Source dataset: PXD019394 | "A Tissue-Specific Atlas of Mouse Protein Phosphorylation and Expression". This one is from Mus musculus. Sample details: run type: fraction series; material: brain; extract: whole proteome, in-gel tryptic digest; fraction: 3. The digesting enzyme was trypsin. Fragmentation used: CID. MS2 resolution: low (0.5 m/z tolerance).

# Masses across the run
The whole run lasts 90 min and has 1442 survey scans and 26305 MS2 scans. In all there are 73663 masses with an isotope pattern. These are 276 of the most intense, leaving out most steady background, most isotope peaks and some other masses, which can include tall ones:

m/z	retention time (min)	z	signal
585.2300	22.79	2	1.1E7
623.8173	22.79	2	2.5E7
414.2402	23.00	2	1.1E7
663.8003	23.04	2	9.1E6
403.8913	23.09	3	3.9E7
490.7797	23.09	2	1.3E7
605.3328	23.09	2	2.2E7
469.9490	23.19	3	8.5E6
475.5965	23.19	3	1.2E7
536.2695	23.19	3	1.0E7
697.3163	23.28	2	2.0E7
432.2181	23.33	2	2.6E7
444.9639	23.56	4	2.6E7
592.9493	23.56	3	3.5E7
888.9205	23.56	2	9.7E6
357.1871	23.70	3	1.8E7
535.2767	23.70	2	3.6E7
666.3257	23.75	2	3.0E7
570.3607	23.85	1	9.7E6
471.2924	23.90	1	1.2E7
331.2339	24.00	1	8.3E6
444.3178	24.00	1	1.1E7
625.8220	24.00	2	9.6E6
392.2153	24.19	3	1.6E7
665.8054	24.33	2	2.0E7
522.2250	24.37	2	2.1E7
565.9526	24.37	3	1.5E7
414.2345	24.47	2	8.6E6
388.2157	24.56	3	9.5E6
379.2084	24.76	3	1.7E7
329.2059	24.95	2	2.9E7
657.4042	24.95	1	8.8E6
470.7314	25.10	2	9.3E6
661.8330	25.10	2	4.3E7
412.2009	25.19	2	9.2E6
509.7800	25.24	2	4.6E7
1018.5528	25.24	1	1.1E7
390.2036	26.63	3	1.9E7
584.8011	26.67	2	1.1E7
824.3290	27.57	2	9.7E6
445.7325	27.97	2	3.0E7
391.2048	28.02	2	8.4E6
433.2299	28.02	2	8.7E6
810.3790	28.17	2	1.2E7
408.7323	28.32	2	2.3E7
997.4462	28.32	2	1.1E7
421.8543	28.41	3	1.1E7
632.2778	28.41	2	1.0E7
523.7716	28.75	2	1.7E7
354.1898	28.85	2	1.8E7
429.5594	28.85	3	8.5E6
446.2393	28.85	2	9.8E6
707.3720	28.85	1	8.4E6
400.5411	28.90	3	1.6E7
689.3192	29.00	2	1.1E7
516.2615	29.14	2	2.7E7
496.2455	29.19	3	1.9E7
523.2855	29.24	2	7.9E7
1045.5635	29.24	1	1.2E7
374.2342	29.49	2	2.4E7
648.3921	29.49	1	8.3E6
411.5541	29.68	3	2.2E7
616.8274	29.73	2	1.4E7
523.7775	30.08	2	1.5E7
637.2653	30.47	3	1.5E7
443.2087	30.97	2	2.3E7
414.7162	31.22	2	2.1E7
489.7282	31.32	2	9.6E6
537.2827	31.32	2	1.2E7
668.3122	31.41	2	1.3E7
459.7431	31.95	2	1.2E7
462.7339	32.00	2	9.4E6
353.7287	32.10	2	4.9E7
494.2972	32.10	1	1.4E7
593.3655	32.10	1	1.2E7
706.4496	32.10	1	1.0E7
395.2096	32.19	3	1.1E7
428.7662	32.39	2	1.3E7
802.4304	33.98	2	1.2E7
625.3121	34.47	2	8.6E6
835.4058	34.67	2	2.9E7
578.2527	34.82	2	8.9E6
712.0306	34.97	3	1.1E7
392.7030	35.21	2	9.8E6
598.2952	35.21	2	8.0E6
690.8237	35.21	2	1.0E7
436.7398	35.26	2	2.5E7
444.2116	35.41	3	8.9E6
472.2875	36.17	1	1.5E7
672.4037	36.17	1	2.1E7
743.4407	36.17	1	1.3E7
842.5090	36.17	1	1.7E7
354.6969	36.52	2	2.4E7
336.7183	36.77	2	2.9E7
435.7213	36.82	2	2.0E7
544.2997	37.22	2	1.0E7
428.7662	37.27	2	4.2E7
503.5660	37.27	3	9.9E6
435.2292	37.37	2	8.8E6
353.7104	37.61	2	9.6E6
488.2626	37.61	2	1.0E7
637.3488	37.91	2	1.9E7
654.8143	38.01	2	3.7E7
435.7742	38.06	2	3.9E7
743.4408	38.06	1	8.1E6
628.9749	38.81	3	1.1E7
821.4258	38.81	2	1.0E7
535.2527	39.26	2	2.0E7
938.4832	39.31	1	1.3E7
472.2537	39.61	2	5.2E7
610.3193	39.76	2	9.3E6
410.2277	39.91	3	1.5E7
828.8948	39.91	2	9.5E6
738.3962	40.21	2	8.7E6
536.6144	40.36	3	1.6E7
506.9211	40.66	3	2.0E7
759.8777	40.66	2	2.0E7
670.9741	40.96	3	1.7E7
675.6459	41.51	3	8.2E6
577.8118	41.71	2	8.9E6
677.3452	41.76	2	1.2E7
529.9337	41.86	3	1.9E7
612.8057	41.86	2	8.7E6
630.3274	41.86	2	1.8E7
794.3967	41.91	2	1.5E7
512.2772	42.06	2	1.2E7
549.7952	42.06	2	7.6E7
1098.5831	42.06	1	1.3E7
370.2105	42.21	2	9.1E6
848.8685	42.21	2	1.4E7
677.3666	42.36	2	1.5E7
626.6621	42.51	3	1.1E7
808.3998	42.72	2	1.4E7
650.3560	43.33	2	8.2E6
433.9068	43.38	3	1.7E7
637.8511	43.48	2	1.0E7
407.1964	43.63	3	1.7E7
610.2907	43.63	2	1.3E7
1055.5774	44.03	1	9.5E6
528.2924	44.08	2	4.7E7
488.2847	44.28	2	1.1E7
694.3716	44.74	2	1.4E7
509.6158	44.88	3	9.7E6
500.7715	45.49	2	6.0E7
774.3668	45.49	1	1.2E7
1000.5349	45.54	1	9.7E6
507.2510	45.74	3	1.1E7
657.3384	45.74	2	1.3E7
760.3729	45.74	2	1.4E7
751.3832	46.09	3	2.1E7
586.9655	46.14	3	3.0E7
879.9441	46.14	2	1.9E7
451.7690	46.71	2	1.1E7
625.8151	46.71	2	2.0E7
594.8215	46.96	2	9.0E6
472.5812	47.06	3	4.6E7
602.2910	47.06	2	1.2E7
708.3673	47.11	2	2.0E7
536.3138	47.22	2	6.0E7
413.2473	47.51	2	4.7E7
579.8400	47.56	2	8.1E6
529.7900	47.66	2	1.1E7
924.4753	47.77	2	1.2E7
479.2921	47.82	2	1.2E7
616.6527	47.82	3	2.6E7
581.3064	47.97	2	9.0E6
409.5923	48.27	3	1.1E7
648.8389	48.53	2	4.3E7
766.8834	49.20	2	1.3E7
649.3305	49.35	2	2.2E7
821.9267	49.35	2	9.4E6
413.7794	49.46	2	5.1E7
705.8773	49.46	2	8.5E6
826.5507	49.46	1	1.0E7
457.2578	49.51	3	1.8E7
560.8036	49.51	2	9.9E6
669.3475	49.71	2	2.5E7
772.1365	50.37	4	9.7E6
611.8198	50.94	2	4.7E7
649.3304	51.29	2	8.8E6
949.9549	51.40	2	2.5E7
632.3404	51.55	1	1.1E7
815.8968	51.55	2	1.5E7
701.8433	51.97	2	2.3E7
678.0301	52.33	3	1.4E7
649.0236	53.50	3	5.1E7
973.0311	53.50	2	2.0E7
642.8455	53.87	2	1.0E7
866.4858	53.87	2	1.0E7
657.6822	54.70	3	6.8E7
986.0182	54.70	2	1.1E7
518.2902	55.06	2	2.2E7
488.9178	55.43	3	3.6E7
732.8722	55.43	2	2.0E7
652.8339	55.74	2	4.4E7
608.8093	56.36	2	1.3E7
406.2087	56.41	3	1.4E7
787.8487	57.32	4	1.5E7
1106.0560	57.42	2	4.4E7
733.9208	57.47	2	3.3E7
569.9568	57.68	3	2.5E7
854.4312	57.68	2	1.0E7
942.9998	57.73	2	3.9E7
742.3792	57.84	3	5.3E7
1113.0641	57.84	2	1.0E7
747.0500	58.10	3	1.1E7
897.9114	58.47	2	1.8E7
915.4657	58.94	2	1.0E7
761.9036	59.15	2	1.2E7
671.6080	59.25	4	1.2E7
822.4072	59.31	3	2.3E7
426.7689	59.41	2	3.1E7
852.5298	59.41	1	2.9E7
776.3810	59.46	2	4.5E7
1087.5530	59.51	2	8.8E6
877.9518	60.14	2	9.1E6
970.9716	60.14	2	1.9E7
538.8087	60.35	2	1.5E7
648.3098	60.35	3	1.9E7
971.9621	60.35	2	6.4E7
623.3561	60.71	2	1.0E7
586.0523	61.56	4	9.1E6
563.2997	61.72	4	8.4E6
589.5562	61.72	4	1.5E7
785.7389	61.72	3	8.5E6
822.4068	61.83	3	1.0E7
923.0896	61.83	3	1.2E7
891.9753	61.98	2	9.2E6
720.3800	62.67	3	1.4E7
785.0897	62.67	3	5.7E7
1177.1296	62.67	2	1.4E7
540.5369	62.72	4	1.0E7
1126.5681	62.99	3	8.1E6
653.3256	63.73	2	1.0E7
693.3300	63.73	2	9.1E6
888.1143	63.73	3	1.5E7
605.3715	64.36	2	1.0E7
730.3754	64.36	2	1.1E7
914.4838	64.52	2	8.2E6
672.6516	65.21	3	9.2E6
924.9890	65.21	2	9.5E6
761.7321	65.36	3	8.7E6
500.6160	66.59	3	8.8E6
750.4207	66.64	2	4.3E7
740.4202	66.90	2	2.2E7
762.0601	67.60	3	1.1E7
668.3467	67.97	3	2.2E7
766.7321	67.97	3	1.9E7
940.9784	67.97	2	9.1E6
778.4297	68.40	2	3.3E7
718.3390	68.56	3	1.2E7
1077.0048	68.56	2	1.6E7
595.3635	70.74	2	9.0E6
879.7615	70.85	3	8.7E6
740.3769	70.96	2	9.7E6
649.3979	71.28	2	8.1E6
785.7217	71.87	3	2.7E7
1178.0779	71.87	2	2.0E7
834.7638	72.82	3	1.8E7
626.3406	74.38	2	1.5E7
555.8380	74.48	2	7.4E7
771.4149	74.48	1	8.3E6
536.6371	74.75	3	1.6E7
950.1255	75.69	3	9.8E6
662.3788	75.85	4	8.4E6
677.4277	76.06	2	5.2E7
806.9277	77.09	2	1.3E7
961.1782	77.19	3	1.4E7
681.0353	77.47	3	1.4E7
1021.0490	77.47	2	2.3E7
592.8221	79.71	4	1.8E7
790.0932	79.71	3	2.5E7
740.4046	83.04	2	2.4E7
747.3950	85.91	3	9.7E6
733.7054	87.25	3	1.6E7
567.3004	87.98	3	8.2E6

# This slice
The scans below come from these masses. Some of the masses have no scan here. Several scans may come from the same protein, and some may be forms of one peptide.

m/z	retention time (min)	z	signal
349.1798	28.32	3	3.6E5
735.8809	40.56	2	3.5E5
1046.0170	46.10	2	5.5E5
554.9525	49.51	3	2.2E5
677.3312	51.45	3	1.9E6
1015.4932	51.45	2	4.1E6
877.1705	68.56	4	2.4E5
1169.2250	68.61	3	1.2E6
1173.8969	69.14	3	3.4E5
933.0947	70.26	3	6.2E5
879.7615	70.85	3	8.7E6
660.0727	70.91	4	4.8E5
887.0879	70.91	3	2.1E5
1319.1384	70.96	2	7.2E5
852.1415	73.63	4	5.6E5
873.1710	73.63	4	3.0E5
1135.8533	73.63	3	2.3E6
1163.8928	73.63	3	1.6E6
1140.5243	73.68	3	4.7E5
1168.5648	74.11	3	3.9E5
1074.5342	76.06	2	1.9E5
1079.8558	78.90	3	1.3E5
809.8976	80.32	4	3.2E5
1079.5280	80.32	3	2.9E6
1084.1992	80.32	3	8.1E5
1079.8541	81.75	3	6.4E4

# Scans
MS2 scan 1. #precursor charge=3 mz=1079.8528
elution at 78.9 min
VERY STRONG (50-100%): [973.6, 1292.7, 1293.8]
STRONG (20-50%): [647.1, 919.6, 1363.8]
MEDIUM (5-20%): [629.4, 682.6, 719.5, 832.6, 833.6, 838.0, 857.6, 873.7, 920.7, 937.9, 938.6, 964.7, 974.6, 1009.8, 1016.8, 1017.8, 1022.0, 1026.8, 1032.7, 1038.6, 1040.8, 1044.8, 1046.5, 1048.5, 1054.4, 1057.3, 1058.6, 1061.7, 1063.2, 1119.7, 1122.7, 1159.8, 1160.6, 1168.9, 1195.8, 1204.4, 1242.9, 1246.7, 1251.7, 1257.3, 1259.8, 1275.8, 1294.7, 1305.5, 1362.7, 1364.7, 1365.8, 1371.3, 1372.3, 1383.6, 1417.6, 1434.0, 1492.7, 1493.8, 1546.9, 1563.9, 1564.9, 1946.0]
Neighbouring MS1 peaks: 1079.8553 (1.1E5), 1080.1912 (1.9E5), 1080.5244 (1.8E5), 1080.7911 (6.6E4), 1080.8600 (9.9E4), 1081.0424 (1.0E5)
Assignments:
1292.7  y11
1293.8  y11 13C
973.6  b18^2
1363.8  y12
919.6  y8
647.1  y11^2
964.7  b18-H2O^2
1364.7  y12 13C
920.7  y8 13C
719.5  y6
682.6  y12^2
1305.5  y24^2
1492.7  y13
1204.4  b10
937.9  b17^2
1275.8  b11 or y11-NH3
1032.7  y9
1417.6  b13
1493.8  y13 13C
873.7  b16^2
832.6  y7
1563.9  y14
1195.8  y10
629.4  b5
1564.9  y14 13C
1022.0  b19^2
1434.0  y26^2
Likeliest peptide: EEIKEPESFN[Deamidated]AAAQEAEAPYISIAC[Carbamidomethyl]DLIK
Posterior probability: 85%

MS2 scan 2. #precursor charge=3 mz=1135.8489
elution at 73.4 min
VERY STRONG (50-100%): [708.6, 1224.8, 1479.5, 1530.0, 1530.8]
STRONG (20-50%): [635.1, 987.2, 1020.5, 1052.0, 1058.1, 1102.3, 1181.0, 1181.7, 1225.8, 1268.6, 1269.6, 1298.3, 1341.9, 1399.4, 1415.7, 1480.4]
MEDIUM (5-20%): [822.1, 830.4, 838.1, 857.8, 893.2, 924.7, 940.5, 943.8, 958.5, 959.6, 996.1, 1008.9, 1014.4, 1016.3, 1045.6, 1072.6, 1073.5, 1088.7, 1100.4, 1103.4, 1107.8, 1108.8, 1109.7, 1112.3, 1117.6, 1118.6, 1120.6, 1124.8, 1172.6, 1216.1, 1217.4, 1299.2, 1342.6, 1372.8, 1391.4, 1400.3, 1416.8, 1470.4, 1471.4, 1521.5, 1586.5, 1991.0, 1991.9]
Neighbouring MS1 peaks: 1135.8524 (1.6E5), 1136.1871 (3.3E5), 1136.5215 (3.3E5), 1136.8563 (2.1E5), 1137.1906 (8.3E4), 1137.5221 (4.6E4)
Assignments:
1530.0  y28^2
1224.8  y23^2
1479.5  y27^2
708.6  y12^2
1102.3  y20^2
1341.9  y25^2
1399.4  y26^2
1268.6  y11
1058.1  y29^3
1181.0  y22^2
1298.3  y24^2
987.2  y18^2 or b19-H2O^2
1052.0  y19^2 or y29-H2O^3
1415.7  y12
635.1  y11^2
1020.5  y28^3
1269.6  y11 13C
1586.5  y29^2
959.6  y8
857.8  y15^2
996.1  b19^2
1416.8  y12 13C
893.2  y16^2
1072.6  y9
822.1  y14^2
1073.5  y9 13C
958.5  b8
1045.6  b9
940.5  b8-H2O
830.4  y7
1991.9  b19 13C
1112.3  y30^3
943.8  y17^2
1991.0  b19
838.1  b16-H2O^2
1470.4  y27-H2O^2
Likeliest peptide: AYITC[Carbamidomethyl]DSFSSATESTAANIFPVLEDHTSENK
Posterior probability: 99%

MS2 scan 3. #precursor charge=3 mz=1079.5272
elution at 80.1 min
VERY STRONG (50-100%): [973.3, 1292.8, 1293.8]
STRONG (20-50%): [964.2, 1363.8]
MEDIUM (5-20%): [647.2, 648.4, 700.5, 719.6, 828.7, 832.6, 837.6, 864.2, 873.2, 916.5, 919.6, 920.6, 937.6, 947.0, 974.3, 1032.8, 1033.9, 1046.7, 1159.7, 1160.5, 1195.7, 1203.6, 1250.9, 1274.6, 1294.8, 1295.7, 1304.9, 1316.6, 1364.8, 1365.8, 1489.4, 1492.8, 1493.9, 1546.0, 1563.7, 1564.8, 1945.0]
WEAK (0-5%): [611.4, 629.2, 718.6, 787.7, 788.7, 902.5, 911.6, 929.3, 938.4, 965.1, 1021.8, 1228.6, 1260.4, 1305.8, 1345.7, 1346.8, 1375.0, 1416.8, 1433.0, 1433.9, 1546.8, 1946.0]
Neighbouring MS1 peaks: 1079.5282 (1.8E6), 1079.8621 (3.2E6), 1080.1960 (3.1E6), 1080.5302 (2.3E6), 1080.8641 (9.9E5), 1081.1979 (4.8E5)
Against scan 1, this peptide measures about 0.98 Da lighter. The peaks in common include that scan's y7, y8, y9, y10, y11, y11^2, y12 and y13.
Assignments:
1292.8  y11
973.3  b18^2
1293.8  y11 13C
1363.8  y12
964.2  b18-H2O^2
919.6  y8
1364.8  y12 13C
647.2  y11^2
1492.8  y13
937.6  b17^2 or y17-H2O^2
873.2  b16^2
920.6  y8 13C
1159.7  b21^2
1945.0  b18
719.6  y6
1032.8  y9
1250.9  b23-H2O^2
1489.4  b27^2
1304.9  y24^2
1493.9  y13 13C
1195.7  y10
1274.6  b11
1203.6  b10
832.6  y7
1033.9  y9 13C
1345.7  b12
611.4  b5-H2O
1021.8  b19^2
1433.0  b26^2
1416.8  b13
Likeliest peptide: EEIKEPESFNAAAQEAEAPYISIAC[Carbamidomethyl]DLIK
Posterior probability: 99%

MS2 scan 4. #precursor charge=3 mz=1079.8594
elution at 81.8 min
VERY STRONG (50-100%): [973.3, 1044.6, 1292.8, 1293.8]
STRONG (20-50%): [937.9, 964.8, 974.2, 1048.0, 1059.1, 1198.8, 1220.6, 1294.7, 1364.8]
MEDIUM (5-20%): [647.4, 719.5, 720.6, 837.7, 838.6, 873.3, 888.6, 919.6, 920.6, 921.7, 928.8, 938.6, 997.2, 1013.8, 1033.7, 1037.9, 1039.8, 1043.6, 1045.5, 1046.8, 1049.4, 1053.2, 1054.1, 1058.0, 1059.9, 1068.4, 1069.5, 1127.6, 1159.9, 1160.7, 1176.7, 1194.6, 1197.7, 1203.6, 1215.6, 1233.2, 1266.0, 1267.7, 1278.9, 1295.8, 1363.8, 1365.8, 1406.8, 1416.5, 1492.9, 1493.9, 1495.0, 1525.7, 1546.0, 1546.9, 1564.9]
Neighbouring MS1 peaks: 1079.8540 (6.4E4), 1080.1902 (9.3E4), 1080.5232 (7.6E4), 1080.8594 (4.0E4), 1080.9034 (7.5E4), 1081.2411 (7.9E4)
Assignments:
973.3  b18^2 or y18-H2O^2
1292.8  y11
919.6  y8
1363.8  y12
1492.9  y13
719.5  y6
1203.6  b22^2
Likeliest peptide: EEIKEPESFN[Deamidated]AAAQEAEAPYISIAC[Carbamidomethyl]DLIK
Posterior probability: 35%
Not ruled out: EEIKEPESFNAAAQ[Deamidated]EAEAPYISIAC[Carbamidomethyl]DLIK (confidence 35%); EEIKEPESFNAAAQEAEAPYISIAC[Carbamidomethyl]DLIK isolated at M+1 (confidence 10%)

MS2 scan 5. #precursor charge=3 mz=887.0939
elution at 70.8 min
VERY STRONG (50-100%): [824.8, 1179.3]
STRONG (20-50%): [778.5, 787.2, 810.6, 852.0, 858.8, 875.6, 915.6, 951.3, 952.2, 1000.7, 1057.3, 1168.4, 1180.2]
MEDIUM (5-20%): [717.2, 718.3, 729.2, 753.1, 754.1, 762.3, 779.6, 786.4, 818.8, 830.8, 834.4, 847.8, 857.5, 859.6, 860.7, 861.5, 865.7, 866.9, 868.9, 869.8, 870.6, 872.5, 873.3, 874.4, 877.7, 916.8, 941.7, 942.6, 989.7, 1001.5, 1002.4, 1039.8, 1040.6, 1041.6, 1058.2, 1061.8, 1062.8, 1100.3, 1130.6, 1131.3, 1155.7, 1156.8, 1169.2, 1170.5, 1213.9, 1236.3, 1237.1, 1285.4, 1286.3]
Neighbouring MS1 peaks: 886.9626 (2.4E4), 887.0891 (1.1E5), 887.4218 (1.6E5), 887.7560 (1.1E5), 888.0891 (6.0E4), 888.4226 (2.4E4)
Assignments:
1179.3  y21^2
824.8  y22^3
951.3  y17^2
1000.7  y18^2
810.6  b15^2
1057.3  y19^2
778.5  y7
915.6  y16^2
1100.3  b20^2
1236.3  y22^2
941.7  b17^2
1040.6  y9
1155.7  y10
753.1  b14^2
1213.9  b22^2
1130.6  y20^2
779.6  y7 13C
1041.6  y9 13C
1156.8  y10 13C
Likeliest peptide: TSNPFLVAIHDSEADYVTTDNLSK with a sodium ion in place of a proton (+21.982 Da) (unlocalised)
Posterior probability: 90%

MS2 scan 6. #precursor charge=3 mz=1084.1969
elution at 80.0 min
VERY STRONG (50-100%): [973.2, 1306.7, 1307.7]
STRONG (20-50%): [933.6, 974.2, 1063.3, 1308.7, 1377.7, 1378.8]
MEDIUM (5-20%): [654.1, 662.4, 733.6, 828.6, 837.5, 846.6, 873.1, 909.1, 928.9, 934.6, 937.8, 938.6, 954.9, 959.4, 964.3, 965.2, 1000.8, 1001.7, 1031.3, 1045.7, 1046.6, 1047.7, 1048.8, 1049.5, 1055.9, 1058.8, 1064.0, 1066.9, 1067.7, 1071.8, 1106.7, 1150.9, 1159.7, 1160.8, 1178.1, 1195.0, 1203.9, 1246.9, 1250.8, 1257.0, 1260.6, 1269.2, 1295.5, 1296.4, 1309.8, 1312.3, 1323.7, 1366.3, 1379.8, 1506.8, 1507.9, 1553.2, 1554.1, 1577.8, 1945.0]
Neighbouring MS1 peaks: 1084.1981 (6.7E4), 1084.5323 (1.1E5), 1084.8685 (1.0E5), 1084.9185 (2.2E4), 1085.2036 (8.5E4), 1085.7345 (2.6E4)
Assignments: no assignments
Likeliest peptide: not identified

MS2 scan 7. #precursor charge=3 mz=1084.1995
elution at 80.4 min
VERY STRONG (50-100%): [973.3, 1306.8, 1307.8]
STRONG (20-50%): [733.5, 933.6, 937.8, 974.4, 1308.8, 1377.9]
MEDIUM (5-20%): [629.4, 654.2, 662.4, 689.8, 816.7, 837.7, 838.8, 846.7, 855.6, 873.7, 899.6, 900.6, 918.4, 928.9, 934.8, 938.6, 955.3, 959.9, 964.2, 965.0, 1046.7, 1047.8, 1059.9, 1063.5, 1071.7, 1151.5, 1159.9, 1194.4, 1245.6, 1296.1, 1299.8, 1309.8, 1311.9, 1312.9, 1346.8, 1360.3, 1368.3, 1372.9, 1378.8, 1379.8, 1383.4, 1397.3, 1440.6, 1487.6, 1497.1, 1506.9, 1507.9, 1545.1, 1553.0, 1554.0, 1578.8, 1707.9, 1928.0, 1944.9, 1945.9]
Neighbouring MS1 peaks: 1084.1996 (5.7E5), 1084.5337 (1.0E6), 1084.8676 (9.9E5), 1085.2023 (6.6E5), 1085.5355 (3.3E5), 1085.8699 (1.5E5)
Compared with scan 3, this peptide measures about 14.02 Da heavier. The peaks in common include that scan's b18, b18^2 and b21^2. Shifted by that mass, divided by the ion's charge: scan 3's y6 to 733.5, y8 to 933.6, y9 to 1046.7, y11 to 1306.8, y11^2 to 654.2.
Assignments:
973.3  b18^2
1306.8  y11
1307.8  y11 13C
933.6  y8
1377.9  y12
937.8  b17^2
733.5  y6
1159.9  b21^2
1553.0  b28^2
934.8  y8 13C
1378.8  y12 13C
964.2  b18-H2O^2
654.2  y11^2
1507.9  y13 13C
1506.9  y13
662.4  y5
1046.7  y9
689.8  y12^2
855.6  b7
837.7  b15^2
1944.9  b18
1497.1  y27^2
1311.9  y24^2
1071.7  b9-H2O
1928.0  b18-NH3
1945.9  b18 13C
629.4  b5
Likeliest peptide: EEIKEPESFNAAAQEAEAPYISIAC[Propionamide]DLIK
Posterior probability: 70%

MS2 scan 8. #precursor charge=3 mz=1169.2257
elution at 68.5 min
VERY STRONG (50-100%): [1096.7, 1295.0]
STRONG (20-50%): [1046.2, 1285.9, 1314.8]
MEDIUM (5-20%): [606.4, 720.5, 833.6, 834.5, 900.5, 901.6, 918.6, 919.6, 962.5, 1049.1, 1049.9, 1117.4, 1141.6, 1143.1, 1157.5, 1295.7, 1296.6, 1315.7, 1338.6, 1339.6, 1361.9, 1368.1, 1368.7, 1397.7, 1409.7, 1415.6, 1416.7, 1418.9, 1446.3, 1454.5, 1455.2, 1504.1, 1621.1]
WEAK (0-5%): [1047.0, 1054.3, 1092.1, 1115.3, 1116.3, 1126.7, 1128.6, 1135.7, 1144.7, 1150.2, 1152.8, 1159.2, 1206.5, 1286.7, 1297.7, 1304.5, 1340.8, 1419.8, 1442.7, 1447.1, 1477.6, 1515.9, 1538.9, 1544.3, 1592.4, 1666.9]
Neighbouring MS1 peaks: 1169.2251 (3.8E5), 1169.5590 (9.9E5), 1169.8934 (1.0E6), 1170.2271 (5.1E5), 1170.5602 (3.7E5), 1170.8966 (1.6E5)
Assignments:
1295.0  y24^2
1096.7  y20^2
1046.2  y19^2
1285.9  y24-H2O^2
1314.8  b13
1454.5  y27^2
918.6  b9
1409.7  y13
833.6  y8
900.5  b9-H2O
1397.7  b14-H2O
1315.7  b13 13C
1418.9  y26^2
1504.1  y28^2
720.5  y7
1368.1  y25^2
606.4  y6
1338.6  y12
919.6  b9 13C
834.5  y8 13C
962.5  y9
1049.1  b20^2
901.6  b9-H2O 13C
1339.6  y12 13C
1538.9  y14
1544.3  y29-H2O^2
1666.9  y15
1144.7  b11
1126.7  b11-H2O
1592.4  b30-H2O^2
Likeliest peptide: VTEAVVATM[Oxidation]PEGLTPDLVQEAC[Carbamidomethyl]ESELNEATGTK
Posterior probability: 99%

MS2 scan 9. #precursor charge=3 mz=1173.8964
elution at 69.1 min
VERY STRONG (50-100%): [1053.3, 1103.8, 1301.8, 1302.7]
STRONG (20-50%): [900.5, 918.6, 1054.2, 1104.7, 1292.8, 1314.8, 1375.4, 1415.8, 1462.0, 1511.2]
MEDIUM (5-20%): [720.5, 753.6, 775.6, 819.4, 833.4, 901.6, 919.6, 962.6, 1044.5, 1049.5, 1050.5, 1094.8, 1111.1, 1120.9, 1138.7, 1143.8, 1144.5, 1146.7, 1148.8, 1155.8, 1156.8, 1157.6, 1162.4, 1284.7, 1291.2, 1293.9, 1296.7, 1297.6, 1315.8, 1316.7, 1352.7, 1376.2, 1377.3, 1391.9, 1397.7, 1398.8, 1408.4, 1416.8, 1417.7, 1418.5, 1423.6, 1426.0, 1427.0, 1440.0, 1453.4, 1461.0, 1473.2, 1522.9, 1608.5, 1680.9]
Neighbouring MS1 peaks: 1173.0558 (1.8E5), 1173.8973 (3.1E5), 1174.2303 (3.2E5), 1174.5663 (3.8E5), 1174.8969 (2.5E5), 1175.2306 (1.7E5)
Assignments:
1301.8  y24^2
1103.8  y20^2
1053.3  y19^2
1292.8  y24-H2O^2
1415.8  b14
1314.8  b13
918.6  b9
1375.4  y25^2
900.5  b9-H2O
1416.8  b14 13C
919.6  b9 13C
1315.8  b13 13C
1049.5  y10
833.4  y8
1426.0  y26^2
1144.5  b11
720.5  y7
1296.7  b13-H2O
1155.8  b22-H2O^2
1397.7  b14-H2O
1461.0  y27^2
962.6  y9
1423.6  y13
1352.7  y12
1391.9  b26-H2O^2
901.6  b9-H2O 13C
1608.5  b30^2
1398.8  b14-H2O 13C
1050.5  y10 13C
1297.6  b13-H2O 13C
1680.9  y15
Likeliest peptide: VTEAVVATM[Oxidation]PEGLTPDLVQEAC[Carbamidomethyl]E[Methyl]SELNEATGTK
Posterior probability: 35%

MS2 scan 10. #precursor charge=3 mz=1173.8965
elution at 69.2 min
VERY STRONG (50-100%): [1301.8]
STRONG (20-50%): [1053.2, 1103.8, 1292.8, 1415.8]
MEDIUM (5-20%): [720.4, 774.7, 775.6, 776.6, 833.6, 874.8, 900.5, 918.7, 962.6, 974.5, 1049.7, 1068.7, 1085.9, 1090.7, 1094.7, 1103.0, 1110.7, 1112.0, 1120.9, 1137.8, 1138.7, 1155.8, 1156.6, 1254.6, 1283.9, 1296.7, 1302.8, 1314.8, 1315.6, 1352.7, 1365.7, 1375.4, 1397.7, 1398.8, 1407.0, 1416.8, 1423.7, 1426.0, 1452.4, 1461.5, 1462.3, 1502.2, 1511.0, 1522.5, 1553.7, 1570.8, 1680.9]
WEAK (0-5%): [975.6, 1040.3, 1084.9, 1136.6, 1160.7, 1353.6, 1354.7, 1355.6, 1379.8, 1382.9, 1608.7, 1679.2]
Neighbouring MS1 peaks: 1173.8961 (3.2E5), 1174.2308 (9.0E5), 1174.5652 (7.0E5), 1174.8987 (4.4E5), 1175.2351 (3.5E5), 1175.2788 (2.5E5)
Assignments:
1301.8  y24^2
1053.2  y19^2
1103.8  y20^2
1292.8  y24-H2O^2
1415.8  b14
1461.5  y27^2
1426.0  y26^2
1314.8  b13
900.5  b9-H2O
1452.4  y27-H2O^2
918.7  b9
1049.7  y10
1522.5  b28^2
1511.0  y28^2
1375.4  y25^2
833.6  y8
1416.8  b14 13C
1155.8  b22-H2O^2
720.4  y7
1315.6  b13 13C
1352.7  y12
1296.7  b13-H2O
1680.9  y15
1423.7  y13
962.6  y9
1353.6  y12 13C
1084.9  b21^2
Likeliest peptide: VTEAVVATM[Oxidation]PEGLTPDLVQEAC[Carbamidomethyl]E[Methyl]SELNEATGTK
Posterior probability: 35%

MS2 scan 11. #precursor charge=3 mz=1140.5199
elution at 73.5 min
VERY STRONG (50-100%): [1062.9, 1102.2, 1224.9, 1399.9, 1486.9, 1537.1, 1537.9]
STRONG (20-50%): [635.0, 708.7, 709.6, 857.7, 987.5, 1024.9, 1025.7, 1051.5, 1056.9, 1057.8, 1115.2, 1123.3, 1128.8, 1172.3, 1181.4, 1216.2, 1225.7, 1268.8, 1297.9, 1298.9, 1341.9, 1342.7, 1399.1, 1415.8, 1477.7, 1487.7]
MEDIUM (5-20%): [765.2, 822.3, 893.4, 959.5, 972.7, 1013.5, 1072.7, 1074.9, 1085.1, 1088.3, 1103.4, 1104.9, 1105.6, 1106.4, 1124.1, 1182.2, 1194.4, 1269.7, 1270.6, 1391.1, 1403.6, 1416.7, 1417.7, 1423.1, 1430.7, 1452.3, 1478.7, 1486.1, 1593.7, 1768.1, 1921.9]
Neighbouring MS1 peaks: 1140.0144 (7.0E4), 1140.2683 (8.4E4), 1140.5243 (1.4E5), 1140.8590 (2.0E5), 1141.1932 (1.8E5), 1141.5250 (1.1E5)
Against scan 2, the neutral mass is about 14.01 Da heavier. Recurring here: that scan's y15^2, y16^2, y20^2, y22^2, y23^2, y24^2, y25^2 and y26^2. Shifted by that mass, divided by the ion's charge: scan 2's y27^2 to 1486.1, y28^2 to 1537.1, y28^3 to 1024.9, y29^2 to 1593.7, y29^3 to 1062.9.
Assignments:
1537.1  y28^2
1224.9  y23^2
1062.9  y29^3
1102.2  y20^2
1024.9  y28^3
708.7  y12^2
987.5  y18^2
1341.9  y25^2
1268.8  y11
1399.1  y26^2
635.0  y11^2
1051.5  y19^2
1181.4  y22^2
1415.8  y12
857.7  y15^2
1297.9  y24^2
1172.3  y22-H2O^2
893.4  y16^2
1269.7  y11 13C
1072.7  y9
765.2  y13^2
1486.1  y27^2
1593.7  y29^2
1416.7  y12 13C
959.5  y8
Likeliest peptide: AYITC[Propionamide]DSFSSATESTAANIFPVLEDHTSENK
Posterior probability: 75%

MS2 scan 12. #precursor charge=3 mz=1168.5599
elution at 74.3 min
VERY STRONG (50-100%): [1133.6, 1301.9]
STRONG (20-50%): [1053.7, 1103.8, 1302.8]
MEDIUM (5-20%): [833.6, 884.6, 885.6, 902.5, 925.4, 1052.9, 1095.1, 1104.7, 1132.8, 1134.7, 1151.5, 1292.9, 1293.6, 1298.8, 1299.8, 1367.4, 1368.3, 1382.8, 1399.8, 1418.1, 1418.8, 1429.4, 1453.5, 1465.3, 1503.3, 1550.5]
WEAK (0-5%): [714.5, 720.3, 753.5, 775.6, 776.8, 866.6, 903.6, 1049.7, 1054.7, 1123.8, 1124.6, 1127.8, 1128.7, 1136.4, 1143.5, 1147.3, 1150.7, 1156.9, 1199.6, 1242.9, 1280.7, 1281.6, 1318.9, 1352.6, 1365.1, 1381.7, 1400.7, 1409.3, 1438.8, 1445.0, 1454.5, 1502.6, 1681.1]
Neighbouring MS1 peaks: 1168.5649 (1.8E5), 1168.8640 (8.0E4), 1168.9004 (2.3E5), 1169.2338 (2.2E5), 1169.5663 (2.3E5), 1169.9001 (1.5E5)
Assignments:
1301.9  y24^2
1103.8  y20^2
1367.4  y25^2
1052.9  y19^2
884.6  b9-H2O
1453.5  y27^2
1292.9  y24-H2O^2
902.5  b9
1298.8  b13
1299.8  b13 13C
1399.8  b14
885.6  b9-H2O 13C
833.6  y8
1128.7  b11
720.3  y7
1400.7  b14 13C
1352.6  y12
1280.7  b13-H2O
1281.6  b13-H2O 13C
1049.7  y10
753.5  b8-H2O
1381.7  b14-H2O
Likeliest peptide: VTEAVVATMPEGLTPDLVQEAC[Carbamidomethyl]E[Methyl]SELNEATGTK
Posterior probability: 25%
Not ruled out: VTEAVVATMPEGLTPDLVQEAC[Carbamidomethyl]ESE[Methyl]LNEATGTK (confidence 10%); VTEAVVATMPEGLTPDLVQE[Methyl]AC[Carbamidomethyl]ESELNEATGTK (confidence 5%)

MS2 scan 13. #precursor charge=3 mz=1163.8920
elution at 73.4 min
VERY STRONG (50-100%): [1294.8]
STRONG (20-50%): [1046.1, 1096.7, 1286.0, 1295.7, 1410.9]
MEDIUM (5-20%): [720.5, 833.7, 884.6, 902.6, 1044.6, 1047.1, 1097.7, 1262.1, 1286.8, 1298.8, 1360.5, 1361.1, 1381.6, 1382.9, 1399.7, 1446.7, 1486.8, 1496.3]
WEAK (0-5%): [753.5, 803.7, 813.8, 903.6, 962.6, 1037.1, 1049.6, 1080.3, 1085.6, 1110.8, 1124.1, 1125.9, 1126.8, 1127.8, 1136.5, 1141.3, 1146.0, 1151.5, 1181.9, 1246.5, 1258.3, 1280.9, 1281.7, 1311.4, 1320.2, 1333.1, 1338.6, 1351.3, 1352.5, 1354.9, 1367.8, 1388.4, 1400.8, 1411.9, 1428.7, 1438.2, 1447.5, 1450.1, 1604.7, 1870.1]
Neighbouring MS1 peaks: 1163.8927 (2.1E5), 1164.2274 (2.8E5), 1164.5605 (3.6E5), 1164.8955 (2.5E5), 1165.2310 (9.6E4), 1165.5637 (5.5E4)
Relative to scan 8, this peptide measures about 16.00 Da lighter. Recurring here: scan 8's y7, y9, y12, y19^2, y20^2 and y24^2. Moved by the same mass, divided by the ion's charge: scan 8's b9 to 902.6, b13 to 1298.8, y25^2 to 1360.5, y26^2 to 1410.9.
Assignments:
1294.8  y24^2
1096.7  y20^2
1046.1  y19^2
1410.9  y26^2
1360.5  y25^2
884.6  b9-H2O
1399.7  b14
902.6  b9
1298.8  b13
720.5  y7
1338.6  y12
1320.2  b25-H2O^2
1049.6  y10
1181.9  y22^2
753.5  b8-H2O
1400.8  b14 13C
962.6  y9
Likeliest peptide: VTEAVVATMPEGLTPDLVQEAC[Carbamidomethyl]ESELNEATGTK
Posterior probability: 90%

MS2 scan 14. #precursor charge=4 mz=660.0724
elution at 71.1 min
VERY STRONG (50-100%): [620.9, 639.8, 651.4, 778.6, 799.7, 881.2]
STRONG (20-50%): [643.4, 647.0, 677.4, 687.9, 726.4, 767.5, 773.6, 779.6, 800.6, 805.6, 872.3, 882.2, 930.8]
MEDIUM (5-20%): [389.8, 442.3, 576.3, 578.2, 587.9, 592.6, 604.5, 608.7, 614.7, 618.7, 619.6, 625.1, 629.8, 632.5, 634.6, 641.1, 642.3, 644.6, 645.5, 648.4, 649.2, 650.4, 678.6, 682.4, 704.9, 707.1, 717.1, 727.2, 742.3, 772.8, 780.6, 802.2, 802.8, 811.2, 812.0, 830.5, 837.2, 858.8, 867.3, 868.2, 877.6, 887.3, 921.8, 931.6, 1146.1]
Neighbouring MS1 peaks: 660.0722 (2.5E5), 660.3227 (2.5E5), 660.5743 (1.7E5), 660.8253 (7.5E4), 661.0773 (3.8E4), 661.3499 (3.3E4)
Assignments:
778.6  y7
881.2  b16^2
799.7  b15^2
677.4  y6
643.4  b6-NH3
576.3  y5
642.3  b6-H2O or b12^2
877.6  y8
830.5  b8
1146.1  b21^2
Likeliest peptide: TSNPFLVAIHDSEADYVTTDNLSK
Posterior probability: 90%

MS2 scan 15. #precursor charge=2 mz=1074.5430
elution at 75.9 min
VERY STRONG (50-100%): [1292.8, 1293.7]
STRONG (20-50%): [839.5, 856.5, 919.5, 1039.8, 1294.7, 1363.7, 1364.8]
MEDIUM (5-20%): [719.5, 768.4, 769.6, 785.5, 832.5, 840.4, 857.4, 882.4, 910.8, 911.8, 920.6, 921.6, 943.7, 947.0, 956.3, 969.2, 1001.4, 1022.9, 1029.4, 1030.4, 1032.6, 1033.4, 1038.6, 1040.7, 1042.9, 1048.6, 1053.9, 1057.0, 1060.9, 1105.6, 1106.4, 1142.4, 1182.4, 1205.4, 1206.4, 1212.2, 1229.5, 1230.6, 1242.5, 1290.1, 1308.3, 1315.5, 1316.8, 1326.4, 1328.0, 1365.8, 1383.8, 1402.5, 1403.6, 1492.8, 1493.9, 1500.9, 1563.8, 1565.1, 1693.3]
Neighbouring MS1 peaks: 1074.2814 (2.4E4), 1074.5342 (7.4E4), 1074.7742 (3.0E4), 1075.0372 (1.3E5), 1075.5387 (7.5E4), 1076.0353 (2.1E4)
Against scan 3, this peptide measures about 1088.49 Da lighter. The peaks in common include that scan's y6, y7, y8, y9, y11, y12 and y13. Shifted by that mass: scan 3's b18 to 856.5 (b9 here).
Assignments:
1292.8  y11
1293.7  y11 13C
1363.7  y12
919.5  y8
856.5  b9
1364.8  y12 13C
839.5  b9-NH3
1229.5  b12
1492.8  y13
857.4  b9 13C
840.4  b9-NH3 13C
920.6  y8 13C
1493.9  y13 13C
1563.8  y14
1230.6  b12 13C
719.5  y6
947.0  y17^2
768.4  b8-NH3
1032.6  y9
832.5  y7
1500.9  b15
1316.8  b13
Likeliest peptide: NAAAQEAEAPYISIAC[Carbamidomethyl]DLIK
Posterior probability: 99%

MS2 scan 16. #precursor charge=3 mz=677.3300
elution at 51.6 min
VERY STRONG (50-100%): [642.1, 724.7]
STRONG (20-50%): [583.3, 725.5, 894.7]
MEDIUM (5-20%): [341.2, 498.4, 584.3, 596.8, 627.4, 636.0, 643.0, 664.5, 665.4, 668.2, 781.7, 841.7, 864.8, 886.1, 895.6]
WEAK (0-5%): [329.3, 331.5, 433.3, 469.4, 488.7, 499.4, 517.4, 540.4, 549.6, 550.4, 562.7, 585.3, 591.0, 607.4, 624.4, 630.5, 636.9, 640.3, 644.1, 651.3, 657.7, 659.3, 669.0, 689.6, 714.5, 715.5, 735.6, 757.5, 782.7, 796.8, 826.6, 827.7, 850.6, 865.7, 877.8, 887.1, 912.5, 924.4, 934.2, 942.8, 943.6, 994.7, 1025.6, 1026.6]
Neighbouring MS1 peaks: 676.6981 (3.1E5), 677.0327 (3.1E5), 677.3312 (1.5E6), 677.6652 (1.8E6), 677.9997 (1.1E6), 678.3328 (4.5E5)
Assignments:
724.7  y13^2
894.7  y16^2
583.3  b5
886.1  b16^2
584.3  b5 13C
627.4  y11^2
781.7  y14^2
664.5  y6
735.6  y7
517.4  y5
Likeliest peptide: LEPENPPPYEEAM[Oxidation]SVALK
Posterior probability: 99%

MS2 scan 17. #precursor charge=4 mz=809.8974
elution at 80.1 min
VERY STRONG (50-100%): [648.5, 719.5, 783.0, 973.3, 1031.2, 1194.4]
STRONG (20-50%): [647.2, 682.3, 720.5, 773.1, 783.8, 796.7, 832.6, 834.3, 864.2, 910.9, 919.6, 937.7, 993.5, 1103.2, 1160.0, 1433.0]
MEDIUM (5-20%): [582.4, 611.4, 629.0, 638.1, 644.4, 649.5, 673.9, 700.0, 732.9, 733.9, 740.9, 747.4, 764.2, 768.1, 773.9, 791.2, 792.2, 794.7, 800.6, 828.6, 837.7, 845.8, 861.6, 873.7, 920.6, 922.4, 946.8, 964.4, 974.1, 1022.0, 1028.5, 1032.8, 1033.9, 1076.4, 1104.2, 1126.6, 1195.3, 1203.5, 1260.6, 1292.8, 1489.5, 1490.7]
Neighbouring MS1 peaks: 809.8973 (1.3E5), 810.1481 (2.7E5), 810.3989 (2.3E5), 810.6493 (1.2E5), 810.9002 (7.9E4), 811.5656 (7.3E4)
Same neutral mass as scan 3, at another charge and at about the same time. The peaks in common include scan 3's b26^2, b27^2, y6, y7, y8, y9, y11 and y11^2.
Assignments:
1194.4  b22-H2O^2
719.5  y6
648.5  y5
973.3  b18^2
773.1  b14^2
937.7  b17^2
919.6  y8
864.2  b16-H2O^2
647.2  y11^2
1103.2  b20^2
720.5  y6 13C
1433.0  b26^2
832.6  y7
1160.0  b21^2
910.9  y16^2
1489.5  b27^2
946.8  y17^2
920.6  y8 13C
837.7  b15^2 or b7-H2O
1032.8  y9
611.4  b5-H2O
638.1  b11^2
649.5  y5 13C
1292.8  y11
1203.5  b22^2 or b10
Likeliest peptide: EEIKEPESFNAAAQEAEAPYISIAC[Carbamidomethyl]DLIK
Posterior probability: 99%

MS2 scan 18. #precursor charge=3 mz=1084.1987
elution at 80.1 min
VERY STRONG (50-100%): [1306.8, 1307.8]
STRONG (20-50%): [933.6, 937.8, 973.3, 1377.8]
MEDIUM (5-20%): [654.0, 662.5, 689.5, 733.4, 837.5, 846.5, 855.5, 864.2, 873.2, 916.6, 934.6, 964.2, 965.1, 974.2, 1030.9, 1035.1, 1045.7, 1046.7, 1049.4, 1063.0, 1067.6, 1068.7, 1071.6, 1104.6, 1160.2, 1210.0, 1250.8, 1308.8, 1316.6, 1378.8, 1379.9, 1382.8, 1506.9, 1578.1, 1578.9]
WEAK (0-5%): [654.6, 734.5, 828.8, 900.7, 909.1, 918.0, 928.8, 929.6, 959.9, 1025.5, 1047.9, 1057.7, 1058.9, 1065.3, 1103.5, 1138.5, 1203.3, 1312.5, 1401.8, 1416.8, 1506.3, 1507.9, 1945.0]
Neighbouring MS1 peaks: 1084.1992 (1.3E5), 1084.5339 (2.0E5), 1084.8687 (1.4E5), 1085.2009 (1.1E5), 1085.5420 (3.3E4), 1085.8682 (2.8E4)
Assignments: no assignments
Likeliest peptide: unassigned

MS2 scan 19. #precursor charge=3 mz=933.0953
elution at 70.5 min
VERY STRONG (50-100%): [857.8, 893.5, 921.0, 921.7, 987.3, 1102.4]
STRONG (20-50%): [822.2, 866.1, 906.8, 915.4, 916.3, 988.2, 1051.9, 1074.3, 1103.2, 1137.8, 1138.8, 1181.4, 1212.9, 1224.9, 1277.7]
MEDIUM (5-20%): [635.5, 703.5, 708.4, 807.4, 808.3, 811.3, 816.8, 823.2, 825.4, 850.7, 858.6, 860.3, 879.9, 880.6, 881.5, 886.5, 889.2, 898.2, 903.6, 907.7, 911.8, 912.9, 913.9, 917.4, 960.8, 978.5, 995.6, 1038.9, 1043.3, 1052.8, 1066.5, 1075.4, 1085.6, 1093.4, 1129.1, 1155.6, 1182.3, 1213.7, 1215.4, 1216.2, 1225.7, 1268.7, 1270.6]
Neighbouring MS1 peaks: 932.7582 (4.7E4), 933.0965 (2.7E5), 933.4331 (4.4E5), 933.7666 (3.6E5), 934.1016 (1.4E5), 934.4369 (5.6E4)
Compared with scan 2, this peptide measures about 608.26 Da lighter. Shared peaks include scan 2's y11, y14^2, y15^2, y20^2, y22^2 and y23^2.
Assignments:
987.3  y18^2
1102.4  y20^2
857.8  y15^2
1051.9  y19^2
1181.4  y22^2
1137.8  y21^2
866.1  y24^3
1224.9  y23^2
822.2  y14^2
825.4  b8
635.5  b13^2
1268.7  y11
Likeliest peptide: DSFSSATESTAANIFPVLEDHTSENK
Posterior probability: 90%

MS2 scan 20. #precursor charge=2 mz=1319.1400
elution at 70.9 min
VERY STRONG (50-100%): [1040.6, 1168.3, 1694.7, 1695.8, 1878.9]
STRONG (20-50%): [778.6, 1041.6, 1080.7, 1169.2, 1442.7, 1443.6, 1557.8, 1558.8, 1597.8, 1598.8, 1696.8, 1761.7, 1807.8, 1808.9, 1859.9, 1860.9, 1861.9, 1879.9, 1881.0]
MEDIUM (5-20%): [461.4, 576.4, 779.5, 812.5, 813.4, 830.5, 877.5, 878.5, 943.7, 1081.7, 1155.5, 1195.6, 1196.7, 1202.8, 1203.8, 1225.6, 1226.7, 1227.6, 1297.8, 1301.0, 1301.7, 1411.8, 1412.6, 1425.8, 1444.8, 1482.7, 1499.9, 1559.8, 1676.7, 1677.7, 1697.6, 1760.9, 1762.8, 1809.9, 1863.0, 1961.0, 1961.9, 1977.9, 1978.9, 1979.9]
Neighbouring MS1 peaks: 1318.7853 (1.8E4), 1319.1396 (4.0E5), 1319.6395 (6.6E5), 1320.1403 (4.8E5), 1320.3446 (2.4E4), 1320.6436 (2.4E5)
Same neutral mass as scan 14, at another charge and at about the same time. Shared peaks include that scan's b8, y5, y7 and y8.
Assignments:
1694.7  y15
1878.9  y17
1695.8  y15 13C
1168.3  y21^2
1040.6  y9
1879.9  y17 13C
1860.9  b17 13C
1859.9  b17
1807.8  y16
1597.8  b15
1808.9  y16 13C
778.6  y7
1442.7  y13
1557.8  y14
1558.8  y14 13C
1443.6  y13 13C
1041.6  y9 13C
1598.8  b15 13C
1080.7  b10
1978.9  y18 13C
1195.6  b11
1411.8  b13
1155.5  y10
1196.7  b11 13C
1226.7  y11
1977.9  y18
1081.7  b10 13C
1412.6  b13 13C
461.4  y4
943.7  b9
1227.6  y11 13C
1961.0  b18
1677.7  y15-NH3
1760.9  b16
812.5  b8-H2O
1482.7  b14
1202.8  b22^2
779.5  y7 13C
877.5  y8
830.5  b8
1961.9  b18 13C
576.4  y5
Likeliest peptide: TSNPFLVAIHDSEADYVTTDNLSK
Posterior probability: 99%

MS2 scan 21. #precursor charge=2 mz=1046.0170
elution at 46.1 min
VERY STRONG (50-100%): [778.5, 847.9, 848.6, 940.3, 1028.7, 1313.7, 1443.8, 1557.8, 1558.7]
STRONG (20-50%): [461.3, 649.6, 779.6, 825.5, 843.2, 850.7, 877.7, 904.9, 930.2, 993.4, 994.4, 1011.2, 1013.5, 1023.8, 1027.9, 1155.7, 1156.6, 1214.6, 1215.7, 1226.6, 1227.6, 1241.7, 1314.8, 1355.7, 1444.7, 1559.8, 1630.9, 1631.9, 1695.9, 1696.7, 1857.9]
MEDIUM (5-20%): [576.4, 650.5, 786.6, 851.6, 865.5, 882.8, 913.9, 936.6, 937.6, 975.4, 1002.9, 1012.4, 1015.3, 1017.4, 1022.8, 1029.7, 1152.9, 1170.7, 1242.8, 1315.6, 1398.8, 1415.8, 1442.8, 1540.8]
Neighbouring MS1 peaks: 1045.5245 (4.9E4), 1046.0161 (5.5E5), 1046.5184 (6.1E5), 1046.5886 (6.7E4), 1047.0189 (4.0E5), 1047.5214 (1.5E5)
Relative to scan 14, this peptide measures about 546.24 Da lighter. Shared peaks include that scan's y5, y7 and y8.
Assignments:
847.9  y15^2
940.3  y17^2
778.5  y7
1557.8  y14
1313.7  b12
1558.7  y14 13C
461.3  y4
1214.6  b11
1226.6  y11
1314.8  b12 13C
649.6  b6
779.6  y7 13C
877.7  y8
1227.6  y11 13C
1155.7  y10
1631.9  b15 13C
1156.6  y10 13C
1215.7  b11 13C
1630.9  b15
1355.7  y12
1857.9  b17
576.4  y5
936.6  b9
1540.8  y14-NH3
1442.8  y13
865.5  b8
650.5  b6 13C
Likeliest peptide: LVAIHDSEADYVTTDNLSK
Posterior probability: 99%

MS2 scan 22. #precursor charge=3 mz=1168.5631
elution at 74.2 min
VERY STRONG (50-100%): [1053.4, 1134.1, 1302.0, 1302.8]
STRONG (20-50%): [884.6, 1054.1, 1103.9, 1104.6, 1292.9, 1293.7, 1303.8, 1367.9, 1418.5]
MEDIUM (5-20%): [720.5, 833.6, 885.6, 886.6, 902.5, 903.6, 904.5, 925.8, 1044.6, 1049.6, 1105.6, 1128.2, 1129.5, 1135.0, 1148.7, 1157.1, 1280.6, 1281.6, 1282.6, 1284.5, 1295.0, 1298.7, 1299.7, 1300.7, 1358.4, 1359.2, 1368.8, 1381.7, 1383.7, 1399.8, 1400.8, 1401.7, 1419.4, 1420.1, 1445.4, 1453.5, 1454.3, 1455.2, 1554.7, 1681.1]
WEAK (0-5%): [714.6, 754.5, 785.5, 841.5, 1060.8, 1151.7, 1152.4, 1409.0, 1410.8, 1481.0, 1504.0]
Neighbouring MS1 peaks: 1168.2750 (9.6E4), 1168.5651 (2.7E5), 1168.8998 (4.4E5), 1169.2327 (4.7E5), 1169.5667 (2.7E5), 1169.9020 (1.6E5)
Assignments:
1302.0  y24^2
1053.4  y19^2
1103.9  y20^2
884.6  b9-H2O
1399.8  b14
1298.7  b13
1453.5  y27^2
1299.7  b13 13C
1358.4  y25-H2O^2
1280.6  b13-H2O
903.6  b18-H2O^2
1383.7  b26-H2O^2
902.5  b9
720.5  y7
1049.6  y10
1381.7  b14-H2O
Likeliest peptide: VTEAVVATMPEGLTPDLVQEAC[Carbamidomethyl]E[Methyl]SELNEATGTK
Posterior probability: 15%
Not ruled out: VTEAVVATMPEGLTPDLVQE[Methyl]AC[Carbamidomethyl]ESELNEATGTK (confidence 10%); VTEAVVATMPEGLTPD[Methyl]LVQEAC[Carbamidomethyl]ESELNEATGTK (confidence 10%)

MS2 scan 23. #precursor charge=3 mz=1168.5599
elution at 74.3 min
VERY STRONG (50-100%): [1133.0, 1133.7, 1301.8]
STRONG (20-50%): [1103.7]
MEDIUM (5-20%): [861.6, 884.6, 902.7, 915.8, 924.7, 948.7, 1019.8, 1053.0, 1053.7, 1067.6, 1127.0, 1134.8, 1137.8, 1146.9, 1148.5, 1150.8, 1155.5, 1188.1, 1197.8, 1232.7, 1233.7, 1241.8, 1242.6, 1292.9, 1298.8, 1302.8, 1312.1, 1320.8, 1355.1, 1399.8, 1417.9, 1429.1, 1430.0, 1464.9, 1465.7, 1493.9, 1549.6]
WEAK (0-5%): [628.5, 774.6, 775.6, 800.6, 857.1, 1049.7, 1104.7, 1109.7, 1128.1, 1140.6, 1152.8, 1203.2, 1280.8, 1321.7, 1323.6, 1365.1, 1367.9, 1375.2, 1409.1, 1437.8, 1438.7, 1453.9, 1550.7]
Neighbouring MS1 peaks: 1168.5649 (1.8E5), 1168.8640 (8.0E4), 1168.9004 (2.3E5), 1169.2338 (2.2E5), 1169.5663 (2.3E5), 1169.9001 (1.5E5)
Assignments:
1301.8  y24^2
1103.7  y20^2
1292.9  y24-H2O^2 or y24-NH3^2
1549.6  b29^2
1053.0  y19^2
1417.9  y26^2
1298.8  b13
1399.8  b14
Likeliest peptide: VTEAVVATMPEGLTPD[Methyl]LVQEAC[Carbamidomethyl]ESELNEATGTK
Posterior probability: 15%
Not ruled out: VTEAVVATMPEGLTPDLVQE[Methyl]AC[Carbamidomethyl]ESELNEATGTK (confidence 15%)

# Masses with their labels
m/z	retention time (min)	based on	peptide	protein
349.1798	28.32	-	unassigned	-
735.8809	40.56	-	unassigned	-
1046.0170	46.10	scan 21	LVAIHDSEADYVTTDNLSK	Rtn4
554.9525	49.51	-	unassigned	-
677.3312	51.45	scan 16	LEPENPPPYEEAM[Oxidation]SVALK	Rtn4
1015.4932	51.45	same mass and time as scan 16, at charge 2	LEPENPPPYEEAM[Oxidation]SVALK	Rtn4
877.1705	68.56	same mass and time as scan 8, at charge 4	VTEAVVATM[Oxidation]PEGLTPDLVQEAC[Carbamidomethyl]ESELNEATGTK	Rtn4
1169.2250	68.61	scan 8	VTEAVVATM[Oxidation]PEGLTPDLVQEAC[Carbamidomethyl]ESELNEATGTK	Rtn4
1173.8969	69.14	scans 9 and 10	VTEAVVATM[Oxidation]PEGLTPDLVQEAC[Carbamidomethyl]E[Methyl]SELNEATGTK (only a guess)	Rtn4, if the peptide is right
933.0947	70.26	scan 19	DSFSSATESTAANIFPVLEDHTSENK	Rtn4
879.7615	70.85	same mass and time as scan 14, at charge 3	TSNPFLVAIHDSEADYVTTDNLSK	Rtn4
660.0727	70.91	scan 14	TSNPFLVAIHDSEADYVTTDNLSK	Rtn4
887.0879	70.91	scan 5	TSNPFLVAIHDSEADYVTTDNLSK with a sodium ion in place of a proton (+21.982 Da) (unlocalised)	Rtn4
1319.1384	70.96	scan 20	TSNPFLVAIHDSEADYVTTDNLSK	Rtn4
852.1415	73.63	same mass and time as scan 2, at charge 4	AYITC[Carbamidomethyl]DSFSSATESTAANIFPVLEDHTSENK	Rtn4
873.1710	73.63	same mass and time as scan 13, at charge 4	VTEAVVATMPEGLTPDLVQEAC[Carbamidomethyl]ESELNEATGTK	Rtn4
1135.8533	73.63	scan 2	AYITC[Carbamidomethyl]DSFSSATESTAANIFPVLEDHTSENK	Rtn4
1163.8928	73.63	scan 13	VTEAVVATMPEGLTPDLVQEAC[Carbamidomethyl]ESELNEATGTK	Rtn4
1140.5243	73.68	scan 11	AYITC[Propionamide]DSFSSATESTAANIFPVLEDHTSENK (uncertain)	Rtn4, if the peptide is right
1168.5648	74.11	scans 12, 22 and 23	VTEAVVATMPEGLTPDLVQEAC[Carbamidomethyl]E[Methyl]SELNEATGTK (only a guess)	Rtn4, if the peptide is right
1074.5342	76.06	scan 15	NAAAQEAEAPYISIAC[Carbamidomethyl]DLIK	Rtn4
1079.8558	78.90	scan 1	EEIKEPESFN[Deamidated]AAAQEAEAPYISIAC[Carbamidomethyl]DLIK	Rtn4
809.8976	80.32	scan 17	EEIKEPESFNAAAQEAEAPYISIAC[Carbamidomethyl]DLIK	Rtn4
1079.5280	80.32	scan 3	EEIKEPESFNAAAQEAEAPYISIAC[Carbamidomethyl]DLIK	Rtn4
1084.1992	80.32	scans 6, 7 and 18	EEIKEPESFNAAAQEAEAPYISIAC[Propionamide]DLIK (uncertain)	Rtn4, if the peptide is right
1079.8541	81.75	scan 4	EEIKEPESFN[Deamidated]AAAQEAEAPYISIAC[Carbamidomethyl]DLIK (only a guess)	Rtn4, if the peptide is right

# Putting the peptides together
- Scans 1, 2, 3, 5, 8, 13, 14, 15, 16, 17, 19, 20 and 21: 8 peptides of Reticulon-4 (Rtn4, Q99P72). These scans cover residues 440-470, 492-548, 630-647 and 653-681 of its 1162 residues. Scans 4, 7, 9, 10, 11, 12, 22 and 23 may belong here too.